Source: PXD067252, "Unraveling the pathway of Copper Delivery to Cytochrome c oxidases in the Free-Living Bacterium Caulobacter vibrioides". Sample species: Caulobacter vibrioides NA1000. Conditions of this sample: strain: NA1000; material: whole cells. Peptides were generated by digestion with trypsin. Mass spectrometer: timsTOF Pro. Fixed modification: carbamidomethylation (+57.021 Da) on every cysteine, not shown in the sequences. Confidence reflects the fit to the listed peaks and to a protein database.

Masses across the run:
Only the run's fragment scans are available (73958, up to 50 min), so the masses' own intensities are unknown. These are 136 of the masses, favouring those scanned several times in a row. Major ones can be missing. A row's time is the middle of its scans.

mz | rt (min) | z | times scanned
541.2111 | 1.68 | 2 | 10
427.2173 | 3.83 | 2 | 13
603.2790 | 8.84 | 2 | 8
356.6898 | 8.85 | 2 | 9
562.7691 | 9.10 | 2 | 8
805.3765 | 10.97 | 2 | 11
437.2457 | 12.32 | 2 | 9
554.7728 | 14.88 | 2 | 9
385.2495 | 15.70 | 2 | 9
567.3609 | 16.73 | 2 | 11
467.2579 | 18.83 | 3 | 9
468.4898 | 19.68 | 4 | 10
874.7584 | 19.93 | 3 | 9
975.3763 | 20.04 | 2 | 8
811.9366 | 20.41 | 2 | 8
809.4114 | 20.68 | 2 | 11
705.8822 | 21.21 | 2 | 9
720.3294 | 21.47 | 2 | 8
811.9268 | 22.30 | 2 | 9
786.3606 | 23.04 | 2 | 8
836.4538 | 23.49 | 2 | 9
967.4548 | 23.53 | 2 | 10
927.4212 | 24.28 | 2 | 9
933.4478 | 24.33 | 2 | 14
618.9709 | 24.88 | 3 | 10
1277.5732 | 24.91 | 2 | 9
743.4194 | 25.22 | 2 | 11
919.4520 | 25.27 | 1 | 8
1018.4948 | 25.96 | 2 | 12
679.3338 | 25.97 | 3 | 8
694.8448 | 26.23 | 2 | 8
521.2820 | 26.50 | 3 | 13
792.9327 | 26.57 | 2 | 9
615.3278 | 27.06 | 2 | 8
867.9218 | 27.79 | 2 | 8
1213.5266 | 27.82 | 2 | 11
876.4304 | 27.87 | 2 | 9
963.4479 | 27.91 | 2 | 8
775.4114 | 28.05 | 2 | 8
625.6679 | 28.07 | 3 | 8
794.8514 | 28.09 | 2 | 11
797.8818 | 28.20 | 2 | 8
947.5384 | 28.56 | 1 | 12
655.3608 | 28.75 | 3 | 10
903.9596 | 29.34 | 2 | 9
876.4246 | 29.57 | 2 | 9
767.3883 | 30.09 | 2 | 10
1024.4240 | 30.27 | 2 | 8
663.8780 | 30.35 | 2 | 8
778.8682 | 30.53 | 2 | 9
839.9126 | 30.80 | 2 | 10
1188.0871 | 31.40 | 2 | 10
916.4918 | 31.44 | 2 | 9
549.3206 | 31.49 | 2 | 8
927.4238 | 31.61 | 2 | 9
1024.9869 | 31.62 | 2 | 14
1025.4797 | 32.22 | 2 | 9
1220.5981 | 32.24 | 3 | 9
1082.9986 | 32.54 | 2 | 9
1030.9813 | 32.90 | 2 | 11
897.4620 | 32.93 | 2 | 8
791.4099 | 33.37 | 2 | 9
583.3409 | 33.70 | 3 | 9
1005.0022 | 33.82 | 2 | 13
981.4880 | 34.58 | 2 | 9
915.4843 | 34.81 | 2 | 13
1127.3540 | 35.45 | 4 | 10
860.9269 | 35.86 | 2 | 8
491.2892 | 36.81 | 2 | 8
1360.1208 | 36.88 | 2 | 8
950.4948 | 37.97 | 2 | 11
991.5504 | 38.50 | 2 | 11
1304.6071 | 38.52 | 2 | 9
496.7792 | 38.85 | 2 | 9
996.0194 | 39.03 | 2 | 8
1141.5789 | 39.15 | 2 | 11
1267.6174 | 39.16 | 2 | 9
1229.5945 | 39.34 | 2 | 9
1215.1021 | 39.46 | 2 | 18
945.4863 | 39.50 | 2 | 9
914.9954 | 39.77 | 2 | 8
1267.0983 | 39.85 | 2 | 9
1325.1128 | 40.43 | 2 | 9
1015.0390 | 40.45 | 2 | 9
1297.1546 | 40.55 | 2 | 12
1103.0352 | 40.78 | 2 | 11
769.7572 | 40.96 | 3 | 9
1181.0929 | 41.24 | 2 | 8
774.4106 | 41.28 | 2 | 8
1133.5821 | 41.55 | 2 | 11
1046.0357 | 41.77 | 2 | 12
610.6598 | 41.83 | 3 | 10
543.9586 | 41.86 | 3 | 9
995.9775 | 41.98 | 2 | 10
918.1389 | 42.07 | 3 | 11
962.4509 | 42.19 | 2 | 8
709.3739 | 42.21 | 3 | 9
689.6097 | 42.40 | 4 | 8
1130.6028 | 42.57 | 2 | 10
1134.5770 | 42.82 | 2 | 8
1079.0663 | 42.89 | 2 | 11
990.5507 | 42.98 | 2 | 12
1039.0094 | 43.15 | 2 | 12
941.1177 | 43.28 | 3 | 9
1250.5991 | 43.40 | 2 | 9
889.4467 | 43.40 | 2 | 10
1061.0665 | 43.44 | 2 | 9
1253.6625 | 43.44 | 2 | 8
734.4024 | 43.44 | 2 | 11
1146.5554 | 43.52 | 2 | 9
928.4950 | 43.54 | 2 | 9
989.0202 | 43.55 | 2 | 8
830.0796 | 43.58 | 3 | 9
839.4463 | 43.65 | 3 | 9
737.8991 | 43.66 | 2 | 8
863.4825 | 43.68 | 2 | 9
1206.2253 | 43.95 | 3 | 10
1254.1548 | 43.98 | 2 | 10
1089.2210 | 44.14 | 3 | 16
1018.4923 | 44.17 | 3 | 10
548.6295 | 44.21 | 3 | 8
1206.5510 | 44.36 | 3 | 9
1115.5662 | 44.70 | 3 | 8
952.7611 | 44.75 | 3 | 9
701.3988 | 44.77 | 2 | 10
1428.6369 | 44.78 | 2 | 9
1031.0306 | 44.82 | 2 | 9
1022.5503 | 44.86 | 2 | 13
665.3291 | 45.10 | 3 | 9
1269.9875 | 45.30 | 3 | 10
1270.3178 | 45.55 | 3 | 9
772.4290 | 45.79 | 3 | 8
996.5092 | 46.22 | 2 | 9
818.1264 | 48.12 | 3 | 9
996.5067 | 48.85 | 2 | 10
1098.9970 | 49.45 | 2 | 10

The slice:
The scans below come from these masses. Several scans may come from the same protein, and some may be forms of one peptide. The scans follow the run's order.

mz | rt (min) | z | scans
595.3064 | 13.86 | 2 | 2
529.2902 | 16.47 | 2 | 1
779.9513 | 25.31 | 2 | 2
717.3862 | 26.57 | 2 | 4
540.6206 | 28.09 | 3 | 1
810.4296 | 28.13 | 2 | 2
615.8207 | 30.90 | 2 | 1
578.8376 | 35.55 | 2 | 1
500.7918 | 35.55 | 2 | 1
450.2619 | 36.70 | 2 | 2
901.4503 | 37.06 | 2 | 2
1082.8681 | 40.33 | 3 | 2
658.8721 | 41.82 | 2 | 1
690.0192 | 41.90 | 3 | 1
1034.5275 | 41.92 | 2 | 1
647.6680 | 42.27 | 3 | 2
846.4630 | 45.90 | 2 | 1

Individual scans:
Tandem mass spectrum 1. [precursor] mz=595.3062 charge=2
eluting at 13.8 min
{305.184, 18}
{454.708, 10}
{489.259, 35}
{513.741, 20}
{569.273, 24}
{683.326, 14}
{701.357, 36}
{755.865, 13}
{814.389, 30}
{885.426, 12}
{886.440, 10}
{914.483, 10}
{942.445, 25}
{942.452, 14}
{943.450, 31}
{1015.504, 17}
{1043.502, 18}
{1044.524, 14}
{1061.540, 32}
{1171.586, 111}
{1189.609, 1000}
Peptide call: unidentified

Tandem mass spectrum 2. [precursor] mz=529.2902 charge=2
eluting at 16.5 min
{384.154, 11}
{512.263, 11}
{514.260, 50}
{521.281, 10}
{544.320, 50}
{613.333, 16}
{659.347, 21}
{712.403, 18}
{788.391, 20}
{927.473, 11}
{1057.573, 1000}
Peptide call: LREDVVNGR
Probability correct: 0.99
Fragment annotation: 544.320 (y5) | 659.347 (y6) | 788.391 (y7) | 514.260 (b4) | 613.333 (b5) | 712.403 (b6) | 927.473 (y8-NH3) | 1057.573 (precursor)

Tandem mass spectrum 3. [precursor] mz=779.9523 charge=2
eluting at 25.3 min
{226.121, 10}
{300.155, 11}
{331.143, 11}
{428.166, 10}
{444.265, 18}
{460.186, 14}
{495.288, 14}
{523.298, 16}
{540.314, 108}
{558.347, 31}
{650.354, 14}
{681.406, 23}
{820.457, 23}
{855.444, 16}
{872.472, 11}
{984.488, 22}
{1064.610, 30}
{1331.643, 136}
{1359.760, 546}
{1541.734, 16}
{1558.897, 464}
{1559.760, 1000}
Peptide call: AKPPTPASVVAPPQAK
Probability correct: 0.60
Fragment annotation: 540.314 (y5) | 1064.610 (y11) | 1359.760 (y14) | 495.288 (b5) | 1558.897 (precursor)
Likely also present: LDAMQEAQDQVRR (2+, m/z 780.38): 300.155 (b3) | 558.347 (y4) | 872.472 (y7) | 1331.643 (y11)

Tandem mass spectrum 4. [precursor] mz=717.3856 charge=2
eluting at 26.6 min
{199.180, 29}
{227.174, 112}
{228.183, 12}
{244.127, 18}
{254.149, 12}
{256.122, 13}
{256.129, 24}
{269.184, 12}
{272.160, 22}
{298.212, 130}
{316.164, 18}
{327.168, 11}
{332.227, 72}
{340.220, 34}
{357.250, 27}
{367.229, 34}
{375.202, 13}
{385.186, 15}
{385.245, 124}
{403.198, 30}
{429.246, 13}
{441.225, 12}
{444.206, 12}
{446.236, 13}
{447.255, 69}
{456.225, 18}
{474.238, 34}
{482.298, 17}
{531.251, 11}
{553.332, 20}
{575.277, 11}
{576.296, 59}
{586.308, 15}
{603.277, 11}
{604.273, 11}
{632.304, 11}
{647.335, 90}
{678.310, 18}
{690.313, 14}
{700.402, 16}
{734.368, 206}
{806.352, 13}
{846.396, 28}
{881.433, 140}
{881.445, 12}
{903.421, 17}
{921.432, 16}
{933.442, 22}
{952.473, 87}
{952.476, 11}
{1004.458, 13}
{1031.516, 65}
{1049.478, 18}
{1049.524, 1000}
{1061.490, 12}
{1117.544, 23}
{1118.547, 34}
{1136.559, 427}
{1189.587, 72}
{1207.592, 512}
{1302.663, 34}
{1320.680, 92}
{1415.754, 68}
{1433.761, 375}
Peptide call: LIASPAFSAEDKGK
Probability correct: 0.99
Fragment annotation: 332.227 (y3) | 447.255 (y4) | 576.296 (y5) | 647.335 (y6) | 734.368 (y7) | 881.433 (y8) | 441.225 (y8(2+)) | 952.473 (y9) | 1049.524 (y10) | 1136.559 (y11) | 1207.592 (y12) | 1320.680 (y13) | 227.174 (b2) | 298.212 (b3) | 385.245 (b4) | 482.298 (b5) | 553.332 (b6) | 700.402 (b7) | 429.246 (y4-H2O) | 1031.516 (y10-H2O) | 1118.547 (y11-H2O) | 1189.587 (y12-H2O) | 1302.663 (y13-H2O) | 367.229 (b4-H2O) | 199.180 (a2) | 357.250 (a4) | 1433.761 (precursor) | 244.127 (int(DK)) | 254.149 (int(IAS-H2O)) | 256.129 (int(ASP)) | 272.160 (int(IAS)) | 316.164 (int(PAF)) | 327.168 (int(ASPA)) | 403.198 (int(SPAF)) | 444.206 (int(AEDK)) | 603.277 (int(PAFSAE))

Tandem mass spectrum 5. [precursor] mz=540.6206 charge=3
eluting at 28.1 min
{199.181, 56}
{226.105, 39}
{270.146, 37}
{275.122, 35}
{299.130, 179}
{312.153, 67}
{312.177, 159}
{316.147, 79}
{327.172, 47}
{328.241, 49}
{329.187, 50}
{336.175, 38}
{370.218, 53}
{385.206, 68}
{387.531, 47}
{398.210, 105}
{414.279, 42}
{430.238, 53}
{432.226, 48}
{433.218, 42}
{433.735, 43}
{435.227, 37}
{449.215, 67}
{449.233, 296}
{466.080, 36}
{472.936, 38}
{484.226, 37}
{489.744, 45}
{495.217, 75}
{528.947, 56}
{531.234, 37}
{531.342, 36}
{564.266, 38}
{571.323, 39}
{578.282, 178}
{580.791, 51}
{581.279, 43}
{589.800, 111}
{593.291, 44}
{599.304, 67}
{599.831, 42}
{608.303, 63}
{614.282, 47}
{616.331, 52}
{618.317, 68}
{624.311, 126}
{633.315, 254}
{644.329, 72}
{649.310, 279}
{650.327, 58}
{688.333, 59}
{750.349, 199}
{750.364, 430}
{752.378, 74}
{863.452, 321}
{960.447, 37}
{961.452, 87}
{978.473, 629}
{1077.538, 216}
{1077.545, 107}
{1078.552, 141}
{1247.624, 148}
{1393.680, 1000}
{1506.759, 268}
Peptide call: LLGASTVDLTAEHHR
Probability correct: 0.99
Fragment annotation: 312.177 (y2) | 449.233 (y3) | 578.282 (y4) | 649.310 (y5) | 750.364 (y6) | 863.452 (y7) | 432.226 (y7(2+)) | 978.473 (y8) | 489.744 (y8(2+)) | 1077.545 (y9) | 589.800 (y10(2+)) | 633.315 (y11(2+)) | 1393.680 (y13) | 1506.759 (y14) | 960.447 (y8-H2O) | 961.452 (y8-NH3) | 580.791 (y10-H2O(2+)) | 581.279 (y10-NH3(2+)) | 1247.624 (y11-H2O) | 624.311 (y11-H2O(2+)) | 688.333 (y13-H2O(2+)) | 199.181 (a2) | 316.147 (int(TVD)) | 1078.552 (y9 13C)

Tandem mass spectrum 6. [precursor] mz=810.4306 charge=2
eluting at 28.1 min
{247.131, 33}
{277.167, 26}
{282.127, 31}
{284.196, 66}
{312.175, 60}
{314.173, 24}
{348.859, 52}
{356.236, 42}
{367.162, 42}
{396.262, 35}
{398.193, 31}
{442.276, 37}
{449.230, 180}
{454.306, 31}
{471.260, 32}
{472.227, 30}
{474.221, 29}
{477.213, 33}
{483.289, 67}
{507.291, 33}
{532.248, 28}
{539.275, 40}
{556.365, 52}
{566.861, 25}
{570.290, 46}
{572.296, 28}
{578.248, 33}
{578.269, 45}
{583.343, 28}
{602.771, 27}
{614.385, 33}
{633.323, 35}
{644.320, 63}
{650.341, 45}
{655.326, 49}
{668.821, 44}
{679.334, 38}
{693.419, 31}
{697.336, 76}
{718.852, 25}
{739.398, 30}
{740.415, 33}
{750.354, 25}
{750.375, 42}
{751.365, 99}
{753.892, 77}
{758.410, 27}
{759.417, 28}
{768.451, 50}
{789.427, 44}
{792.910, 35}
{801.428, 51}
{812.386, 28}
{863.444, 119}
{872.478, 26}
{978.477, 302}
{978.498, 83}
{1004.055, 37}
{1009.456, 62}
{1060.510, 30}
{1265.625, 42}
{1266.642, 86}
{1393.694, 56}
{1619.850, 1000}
The same neutral mass as scan 5, at another charge and at about the same time. Recurring here: that scan's y2, y3, y4, y6, y7, y8, y11(2+) and y13.
Peptide call: LLGASTVDLTAEHHR
Probability correct: 0.99
Fragment annotation: 312.175 (y2) | 449.230 (y3) | 578.269 (y4) | 750.354 (y6) | 863.444 (y7) | 978.477 (y8) | 539.275 (y9(2+)) | 1265.625 (y11) | 633.323 (y11(2+)) | 668.821 (y12(2+)) | 1393.694 (y13) | 697.336 (y13(2+)) | 753.892 (y14(2+)) | 284.196 (b3) | 1060.510 (y9-NH3) | 739.398 (b8-H2O) | 801.428 (precursor-H2O(2+)) | 1619.850 (precursor)

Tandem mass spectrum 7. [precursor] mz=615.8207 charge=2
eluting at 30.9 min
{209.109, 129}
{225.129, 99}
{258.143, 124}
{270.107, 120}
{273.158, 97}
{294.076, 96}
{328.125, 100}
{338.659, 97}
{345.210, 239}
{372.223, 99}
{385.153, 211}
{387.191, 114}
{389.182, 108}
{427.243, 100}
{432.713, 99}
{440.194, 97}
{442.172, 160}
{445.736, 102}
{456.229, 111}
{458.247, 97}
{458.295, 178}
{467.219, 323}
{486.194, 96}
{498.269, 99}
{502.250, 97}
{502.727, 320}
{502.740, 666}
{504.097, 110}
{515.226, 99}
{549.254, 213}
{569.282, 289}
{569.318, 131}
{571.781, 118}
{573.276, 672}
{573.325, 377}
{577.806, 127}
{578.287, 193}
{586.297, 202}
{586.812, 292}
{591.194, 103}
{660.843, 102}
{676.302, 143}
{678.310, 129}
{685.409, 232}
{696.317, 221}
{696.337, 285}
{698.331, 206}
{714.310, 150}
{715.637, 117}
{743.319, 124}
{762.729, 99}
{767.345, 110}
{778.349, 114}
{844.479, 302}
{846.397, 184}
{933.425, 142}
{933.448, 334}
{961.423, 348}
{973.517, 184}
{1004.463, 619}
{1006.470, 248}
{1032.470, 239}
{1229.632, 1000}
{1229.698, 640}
Peptide call: unknown

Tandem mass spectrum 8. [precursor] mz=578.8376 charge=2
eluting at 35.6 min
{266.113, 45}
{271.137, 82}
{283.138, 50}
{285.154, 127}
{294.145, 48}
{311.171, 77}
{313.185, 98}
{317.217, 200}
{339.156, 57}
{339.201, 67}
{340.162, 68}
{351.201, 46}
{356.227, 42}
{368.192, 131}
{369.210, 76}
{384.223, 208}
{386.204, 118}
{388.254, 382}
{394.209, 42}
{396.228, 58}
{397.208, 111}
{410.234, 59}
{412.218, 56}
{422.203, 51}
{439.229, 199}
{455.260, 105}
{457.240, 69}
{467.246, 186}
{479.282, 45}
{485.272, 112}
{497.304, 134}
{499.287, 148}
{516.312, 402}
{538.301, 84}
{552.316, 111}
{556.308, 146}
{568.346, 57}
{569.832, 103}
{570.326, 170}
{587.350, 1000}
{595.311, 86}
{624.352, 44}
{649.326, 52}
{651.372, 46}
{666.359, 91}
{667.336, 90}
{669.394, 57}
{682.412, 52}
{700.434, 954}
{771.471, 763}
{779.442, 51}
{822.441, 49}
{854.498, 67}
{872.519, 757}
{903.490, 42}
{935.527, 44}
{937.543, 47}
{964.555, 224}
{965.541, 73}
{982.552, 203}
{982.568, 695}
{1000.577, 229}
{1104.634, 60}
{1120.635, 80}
Peptide call: GVQTALAQALGK
Probability correct: 0.99
Fragment annotation: 317.217 (y3) | 388.254 (y4) | 516.312 (y5) | 587.350 (y6) | 700.434 (y7) | 771.471 (y8) | 872.519 (y9) | 1000.577 (y10) | 285.154 (b3) | 386.204 (b4) | 457.240 (b5) | 570.326 (b6) | 499.287 (y5-NH3) | 982.568 (y10-H2O) | 368.192 (b4-H2O) | 439.229 (b5-H2O) | 552.316 (b6-H2O) | 822.441 (b9-H2O) | 935.527 (b10-H2O) | 569.832 (precursor-H2O(2+)) | 313.185 (int(LAQ)) | 384.223 (int(ALAQ))

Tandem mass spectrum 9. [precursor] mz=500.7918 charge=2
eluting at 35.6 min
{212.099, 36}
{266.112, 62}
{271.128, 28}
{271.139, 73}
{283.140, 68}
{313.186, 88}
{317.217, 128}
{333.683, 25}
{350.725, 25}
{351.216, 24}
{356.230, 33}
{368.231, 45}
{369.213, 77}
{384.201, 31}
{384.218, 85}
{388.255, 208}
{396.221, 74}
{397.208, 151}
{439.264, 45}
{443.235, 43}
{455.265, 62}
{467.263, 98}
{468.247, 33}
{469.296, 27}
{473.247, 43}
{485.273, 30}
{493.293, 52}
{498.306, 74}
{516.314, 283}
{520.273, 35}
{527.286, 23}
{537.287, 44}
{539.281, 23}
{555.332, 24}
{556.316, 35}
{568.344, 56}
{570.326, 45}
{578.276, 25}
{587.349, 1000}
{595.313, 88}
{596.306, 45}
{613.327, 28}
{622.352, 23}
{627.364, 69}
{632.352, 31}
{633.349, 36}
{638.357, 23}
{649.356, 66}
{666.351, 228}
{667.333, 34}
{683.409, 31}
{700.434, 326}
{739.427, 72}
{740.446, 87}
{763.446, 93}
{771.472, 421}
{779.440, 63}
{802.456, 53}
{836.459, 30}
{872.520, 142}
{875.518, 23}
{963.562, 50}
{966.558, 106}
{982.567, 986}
Compared with scan 8, the neutral mass is about 156.09 Da lighter. Recurring here: that scan's y3, y4, y5, y6, y7, y8 and y9.
Peptide call: QTALAQALGK
Probability correct: 0.99
Fragment annotation: 317.217 (y3) | 388.255 (y4) | 516.314 (y5) | 587.349 (y6) | 700.434 (y7) | 350.725 (y7(2+)) | 771.472 (y8) | 872.520 (y9) | 485.273 (b5) | 613.327 (b6) | 570.326 (y6-NH3) | 683.409 (y7-NH3) | 212.099 (b2-H2O) | 283.140 (b3-H2O) | 396.221 (b4-H2O) | 397.208 (b4-NH3) | 467.263 (b5-H2O) | 468.247 (b5-NH3) | 595.313 (b6-H2O) | 596.306 (b6-NH3) | 666.351 (b7-H2O) | 667.333 (b7-NH3) | 779.440 (b8-H2O) | 836.459 (b9-H2O) | 271.139 (int(AQA)) | 313.186 (int(LAQ))

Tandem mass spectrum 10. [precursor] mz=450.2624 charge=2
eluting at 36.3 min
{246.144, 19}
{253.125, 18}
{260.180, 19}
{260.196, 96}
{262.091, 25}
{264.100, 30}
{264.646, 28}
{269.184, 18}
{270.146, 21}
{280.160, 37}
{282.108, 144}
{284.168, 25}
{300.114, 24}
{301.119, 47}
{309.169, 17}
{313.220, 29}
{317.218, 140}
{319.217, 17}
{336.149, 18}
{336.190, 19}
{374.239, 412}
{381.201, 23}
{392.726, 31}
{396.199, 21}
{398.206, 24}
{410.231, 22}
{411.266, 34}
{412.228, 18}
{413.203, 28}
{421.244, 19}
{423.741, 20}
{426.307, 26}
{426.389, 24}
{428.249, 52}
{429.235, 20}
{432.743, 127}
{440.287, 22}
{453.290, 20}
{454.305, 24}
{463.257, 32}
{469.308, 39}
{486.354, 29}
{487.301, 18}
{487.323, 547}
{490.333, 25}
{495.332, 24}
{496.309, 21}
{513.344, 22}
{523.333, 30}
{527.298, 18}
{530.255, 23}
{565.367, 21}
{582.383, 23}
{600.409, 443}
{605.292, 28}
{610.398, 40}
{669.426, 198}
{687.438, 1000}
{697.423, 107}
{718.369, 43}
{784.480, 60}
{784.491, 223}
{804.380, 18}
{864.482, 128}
Peptide call: DPSLLGGLK
Probability correct: 0.99
Fragment annotation: 260.196 (y2) | 317.218 (y3) | 374.239 (y4) | 487.323 (y5) | 600.409 (y6) | 687.438 (y7) | 784.491 (y8) | 413.203 (b4) | 669.426 (y7-H2O) | 282.108 (b3-H2O)

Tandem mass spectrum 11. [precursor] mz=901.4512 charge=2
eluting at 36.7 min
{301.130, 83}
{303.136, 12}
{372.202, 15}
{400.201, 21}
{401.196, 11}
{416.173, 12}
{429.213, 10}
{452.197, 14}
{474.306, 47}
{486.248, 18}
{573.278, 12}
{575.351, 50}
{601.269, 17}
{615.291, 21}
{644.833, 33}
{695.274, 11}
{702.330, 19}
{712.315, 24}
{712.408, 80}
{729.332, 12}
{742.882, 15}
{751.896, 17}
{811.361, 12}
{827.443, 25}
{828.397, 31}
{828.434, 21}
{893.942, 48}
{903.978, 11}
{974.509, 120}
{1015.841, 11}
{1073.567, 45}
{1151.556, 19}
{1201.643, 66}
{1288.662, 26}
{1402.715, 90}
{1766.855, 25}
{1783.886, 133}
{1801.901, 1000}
Peptide call: GGWVNSQVFDHTSVLR
Probability correct: 0.99
Fragment annotation: 474.306 (y4) | 575.351 (y5) | 712.408 (y6) | 827.443 (y7) | 974.509 (y8) | 1073.567 (y9) | 1201.643 (y10) | 1288.662 (y11) | 644.833 (y11(2+)) | 1402.715 (y12) | 301.130 (b3) | 400.201 (b4) | 601.269 (b6) | 729.332 (b7) | 828.397 (b8) | 742.882 (y13-NH3(2+)) | 712.315 (b7-NH3) | 811.361 (b8-NH3) | 372.202 (a4) | 573.278 (a6) | 1801.901 (precursor)

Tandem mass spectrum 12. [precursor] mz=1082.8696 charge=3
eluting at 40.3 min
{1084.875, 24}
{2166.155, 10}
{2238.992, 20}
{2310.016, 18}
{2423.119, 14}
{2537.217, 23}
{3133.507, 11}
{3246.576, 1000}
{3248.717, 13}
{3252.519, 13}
Peptide call: LPQVSWIIAPAADSEHPNPSSPAQGADYTAR
Probability correct: 0.60
Fragment annotation: 2238.992 (y22) | 2310.016 (y23) | 2423.119 (y24) | 3133.507 (y30) | 3246.576 (precursor)

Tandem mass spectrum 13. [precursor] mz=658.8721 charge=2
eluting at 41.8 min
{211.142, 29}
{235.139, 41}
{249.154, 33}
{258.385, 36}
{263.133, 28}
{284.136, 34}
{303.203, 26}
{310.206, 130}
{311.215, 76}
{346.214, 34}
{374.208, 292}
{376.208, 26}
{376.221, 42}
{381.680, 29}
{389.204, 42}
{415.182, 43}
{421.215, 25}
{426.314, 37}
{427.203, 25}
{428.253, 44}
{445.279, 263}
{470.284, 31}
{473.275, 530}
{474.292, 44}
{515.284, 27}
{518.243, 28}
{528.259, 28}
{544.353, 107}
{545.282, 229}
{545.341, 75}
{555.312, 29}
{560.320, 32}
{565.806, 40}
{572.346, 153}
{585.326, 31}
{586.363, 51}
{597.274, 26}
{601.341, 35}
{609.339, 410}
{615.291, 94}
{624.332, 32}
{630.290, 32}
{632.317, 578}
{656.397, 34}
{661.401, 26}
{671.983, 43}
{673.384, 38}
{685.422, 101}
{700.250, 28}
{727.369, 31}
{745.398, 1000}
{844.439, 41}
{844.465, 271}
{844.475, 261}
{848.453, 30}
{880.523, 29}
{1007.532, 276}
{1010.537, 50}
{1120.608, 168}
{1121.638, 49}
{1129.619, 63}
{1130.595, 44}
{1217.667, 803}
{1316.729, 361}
Peptide call: VPLYVISPWSR
Probability correct: 0.99
Fragment annotation: 545.282 (y4) | 632.317 (y5) | 745.398 (y6) | 844.465 (y7) | 1007.532 (y8) | 1120.608 (y9) | 1217.667 (y10) | 609.339 (y10(2+)) | 473.275 (b4) | 572.346 (b5) | 685.422 (b6) | 528.259 (y4-NH3) | 615.291 (y5-NH3) | 445.279 (a4) | 544.353 (a5) | 1316.729 (precursor) | 211.142 (int(PL)) | 374.208 (int(PLY)) | 376.221 (int(LYV)) | 586.363 (int(PLYVI))

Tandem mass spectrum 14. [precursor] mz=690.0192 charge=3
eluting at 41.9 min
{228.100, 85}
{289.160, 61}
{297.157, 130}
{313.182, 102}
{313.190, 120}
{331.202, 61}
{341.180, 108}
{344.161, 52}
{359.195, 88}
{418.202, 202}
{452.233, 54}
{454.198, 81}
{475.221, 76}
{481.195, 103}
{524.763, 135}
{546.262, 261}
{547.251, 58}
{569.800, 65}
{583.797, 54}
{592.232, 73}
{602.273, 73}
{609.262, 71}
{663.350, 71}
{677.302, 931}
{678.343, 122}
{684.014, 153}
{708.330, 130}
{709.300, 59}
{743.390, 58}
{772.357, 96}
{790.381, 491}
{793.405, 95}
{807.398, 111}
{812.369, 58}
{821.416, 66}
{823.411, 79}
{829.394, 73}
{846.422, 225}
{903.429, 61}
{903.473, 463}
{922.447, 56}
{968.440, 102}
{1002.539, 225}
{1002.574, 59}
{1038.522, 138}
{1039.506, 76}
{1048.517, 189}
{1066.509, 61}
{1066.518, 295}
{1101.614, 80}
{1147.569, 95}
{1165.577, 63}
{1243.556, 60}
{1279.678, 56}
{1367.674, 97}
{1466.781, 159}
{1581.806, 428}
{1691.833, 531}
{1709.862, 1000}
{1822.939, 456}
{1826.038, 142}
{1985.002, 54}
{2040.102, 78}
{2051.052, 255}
Peptide call: SGTIQDVEHVVILMQENR
Probability correct: 0.99
Fragment annotation: 289.160 (y2) | 418.202 (y3) | 546.262 (y4) | 677.302 (y5) | 790.381 (y6) | 903.473 (y7) | 452.233 (y7(2+)) | 1002.539 (y8) | 1101.614 (y9) | 1466.781 (y12) | 1581.806 (y13) | 1709.862 (y14) | 1822.939 (y15) | 359.195 (b4) | 602.273 (b6) | 1066.518 (b10) | 1165.577 (b11) | 1691.833 (y14-H2O) | 846.422 (y14-H2O(2+)) | 228.100 (b3-H2O) | 341.180 (b4-H2O) | 812.369 (b8-H2O) | 475.221 (b9-H2O(2+)) | 1048.517 (b10-H2O) | 524.763 (b10-H2O(2+)) | 1147.569 (b11-H2O) | 1038.522 (a10) | 684.014 (precursor-H2O(3+))

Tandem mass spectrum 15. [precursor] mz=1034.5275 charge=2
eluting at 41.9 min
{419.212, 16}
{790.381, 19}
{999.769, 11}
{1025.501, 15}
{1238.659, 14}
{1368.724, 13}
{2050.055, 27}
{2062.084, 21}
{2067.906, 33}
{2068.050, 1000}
Peptide call: SGTIQDVEHVVILMQENR
Probability correct: 0.60
Fragment annotation: 790.381 (y6) | 1238.659 (y10) | 2068.050 (precursor)

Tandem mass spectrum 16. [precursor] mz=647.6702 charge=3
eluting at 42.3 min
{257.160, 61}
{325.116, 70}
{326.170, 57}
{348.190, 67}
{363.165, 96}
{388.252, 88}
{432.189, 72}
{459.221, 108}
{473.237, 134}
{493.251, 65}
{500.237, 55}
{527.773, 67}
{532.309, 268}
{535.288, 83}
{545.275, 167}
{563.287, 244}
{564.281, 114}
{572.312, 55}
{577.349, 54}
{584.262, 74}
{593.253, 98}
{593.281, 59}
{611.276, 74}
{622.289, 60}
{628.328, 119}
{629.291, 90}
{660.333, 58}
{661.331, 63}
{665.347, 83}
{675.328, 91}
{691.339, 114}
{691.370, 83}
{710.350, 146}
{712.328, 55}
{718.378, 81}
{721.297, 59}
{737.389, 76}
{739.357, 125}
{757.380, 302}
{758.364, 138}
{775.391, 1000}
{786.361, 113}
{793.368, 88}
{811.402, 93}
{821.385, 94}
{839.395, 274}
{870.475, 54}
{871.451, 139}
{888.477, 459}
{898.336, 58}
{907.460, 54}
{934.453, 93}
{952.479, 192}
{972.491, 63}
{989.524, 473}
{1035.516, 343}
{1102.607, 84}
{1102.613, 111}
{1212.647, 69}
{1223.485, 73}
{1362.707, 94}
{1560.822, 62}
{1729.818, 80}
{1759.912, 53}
Peptide call: YAQSLFELTIENGSLQK
Probability correct: 0.99
Fragment annotation: 388.252 (y3) | 532.309 (y5) | 775.391 (y7) | 888.477 (y8) | 989.524 (y9) | 1102.607 (y10) | 363.165 (b3) | 563.287 (b5) | 710.350 (b6) | 839.395 (b7) | 952.479 (b8) | 257.160 (y2-H2O) | 757.380 (y7-H2O) | 758.364 (y7-NH3) | 870.475 (y8-H2O) | 871.451 (y8-NH3) | 972.491 (y9-NH3) | 737.389 (y13-H2O(2+)) | 1560.822 (y14-H2O) | 1759.912 (y16-H2O) | 432.189 (b4-H2O) | 545.275 (b5-H2O) | 821.385 (b7-H2O) | 934.453 (b8-H2O) | 1035.516 (b9-H2O) | 535.288 (a5) | 811.402 (a7) | 348.190 (int(SLF))

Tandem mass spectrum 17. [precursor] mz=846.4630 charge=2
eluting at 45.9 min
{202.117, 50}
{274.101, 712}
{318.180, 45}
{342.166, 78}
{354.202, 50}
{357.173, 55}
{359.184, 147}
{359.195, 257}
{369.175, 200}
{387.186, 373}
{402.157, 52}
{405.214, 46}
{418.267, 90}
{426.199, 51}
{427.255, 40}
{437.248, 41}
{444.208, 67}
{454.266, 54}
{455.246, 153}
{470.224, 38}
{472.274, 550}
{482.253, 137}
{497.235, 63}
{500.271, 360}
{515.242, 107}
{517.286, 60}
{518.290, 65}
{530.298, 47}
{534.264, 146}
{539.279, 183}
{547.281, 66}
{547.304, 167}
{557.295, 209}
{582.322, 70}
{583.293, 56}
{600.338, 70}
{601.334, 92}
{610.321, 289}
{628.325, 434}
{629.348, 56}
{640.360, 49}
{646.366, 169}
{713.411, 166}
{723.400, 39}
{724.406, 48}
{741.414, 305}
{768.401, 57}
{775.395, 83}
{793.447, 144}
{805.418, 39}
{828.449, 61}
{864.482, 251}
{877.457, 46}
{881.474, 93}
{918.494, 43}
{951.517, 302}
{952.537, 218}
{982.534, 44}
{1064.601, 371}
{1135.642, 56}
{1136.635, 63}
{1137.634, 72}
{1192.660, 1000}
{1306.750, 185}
Peptide call: TGDLLGAISAFVELSAK
Probability correct: 0.99
Fragment annotation: 418.267 (y4) | 547.304 (y5) | 793.447 (y7) | 864.482 (y8) | 951.517 (y9) | 1064.601 (y10) | 1135.642 (y11) | 1192.660 (y12) | 274.101 (b3) | 387.186 (b4) | 500.271 (b5) | 557.295 (b6) | 628.325 (b7) | 741.414 (b8) | 828.449 (b9) | 629.348 (y6-NH3) | 369.175 (b4-H2O) | 539.279 (b6-H2O) | 610.321 (b7-H2O) | 723.400 (b8-H2O) | 881.474 (b10-H2O) | 359.195 (a4) | 472.274 (a5) | 600.338 (a7) | 318.180 (int(AFV)) | 405.214 (int(SAFV))

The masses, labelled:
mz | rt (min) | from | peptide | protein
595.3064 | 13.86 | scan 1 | unlabelled | -
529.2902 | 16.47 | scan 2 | LREDVVNGR | phospholipase C (A0A0H3CCF7)
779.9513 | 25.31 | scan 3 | AKPPTPASVVAPPQAK (uncertain) | phospholipase C (A0A0H3CCF7), if the peptide is right
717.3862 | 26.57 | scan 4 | LIASPAFSAEDKGK | atpH
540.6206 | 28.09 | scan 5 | LLGASTVDLTAEHHR | phospholipase C (A0A0H3CCF7)
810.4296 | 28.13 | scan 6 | LLGASTVDLTAEHHR | phospholipase C (A0A0H3CCF7)
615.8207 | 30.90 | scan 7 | unlabelled | -
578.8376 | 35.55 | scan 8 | GVQTALAQALGK | atpH
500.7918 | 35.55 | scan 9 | QTALAQALGK | atpH
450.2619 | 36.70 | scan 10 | DPSLLGGLK | atpH
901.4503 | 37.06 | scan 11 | GGWVNSQVFDHTSVLR | phospholipase C (A0A0H3CCF7)
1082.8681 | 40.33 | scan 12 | LPQVSWIIAPAADSEHPNPSSPAQGADYTAR (uncertain) | phospholipase C (A0A0H3CCF7), if the peptide is right
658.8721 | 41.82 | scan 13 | VPLYVISPWSR | phospholipase C (A0A0H3CCF7)
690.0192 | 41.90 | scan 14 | SGTIQDVEHVVILMQENR | phospholipase C (A0A0H3CCF7)
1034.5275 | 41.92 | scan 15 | SGTIQDVEHVVILMQENR (uncertain) | phospholipase C (A0A0H3CCF7), if the peptide is right
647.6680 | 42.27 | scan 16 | YAQSLFELTIENGSLQK | atpH
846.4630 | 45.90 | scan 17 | TGDLLGAISAFVELSAK | atpH

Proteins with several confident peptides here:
- Scans 2, 5, 6, 11, 13 and 14: 5 peptides of phospholipase C (CCNA_03126, A0A0H3CCF7). These scans cover residues 34-51, 279-287, 363-377 and 402-428 of its 686 residues. Scans 3, 12 and 15 may belong here too.
- Scans 4, 8, 9, 10, 16 and 17: 6 peptides of ATP synthase subunit delta (atpH, B8H5I3). These scans cover residues 14-30, 51-64, 92-108, 130-141 and 150-158 of its 184 residues.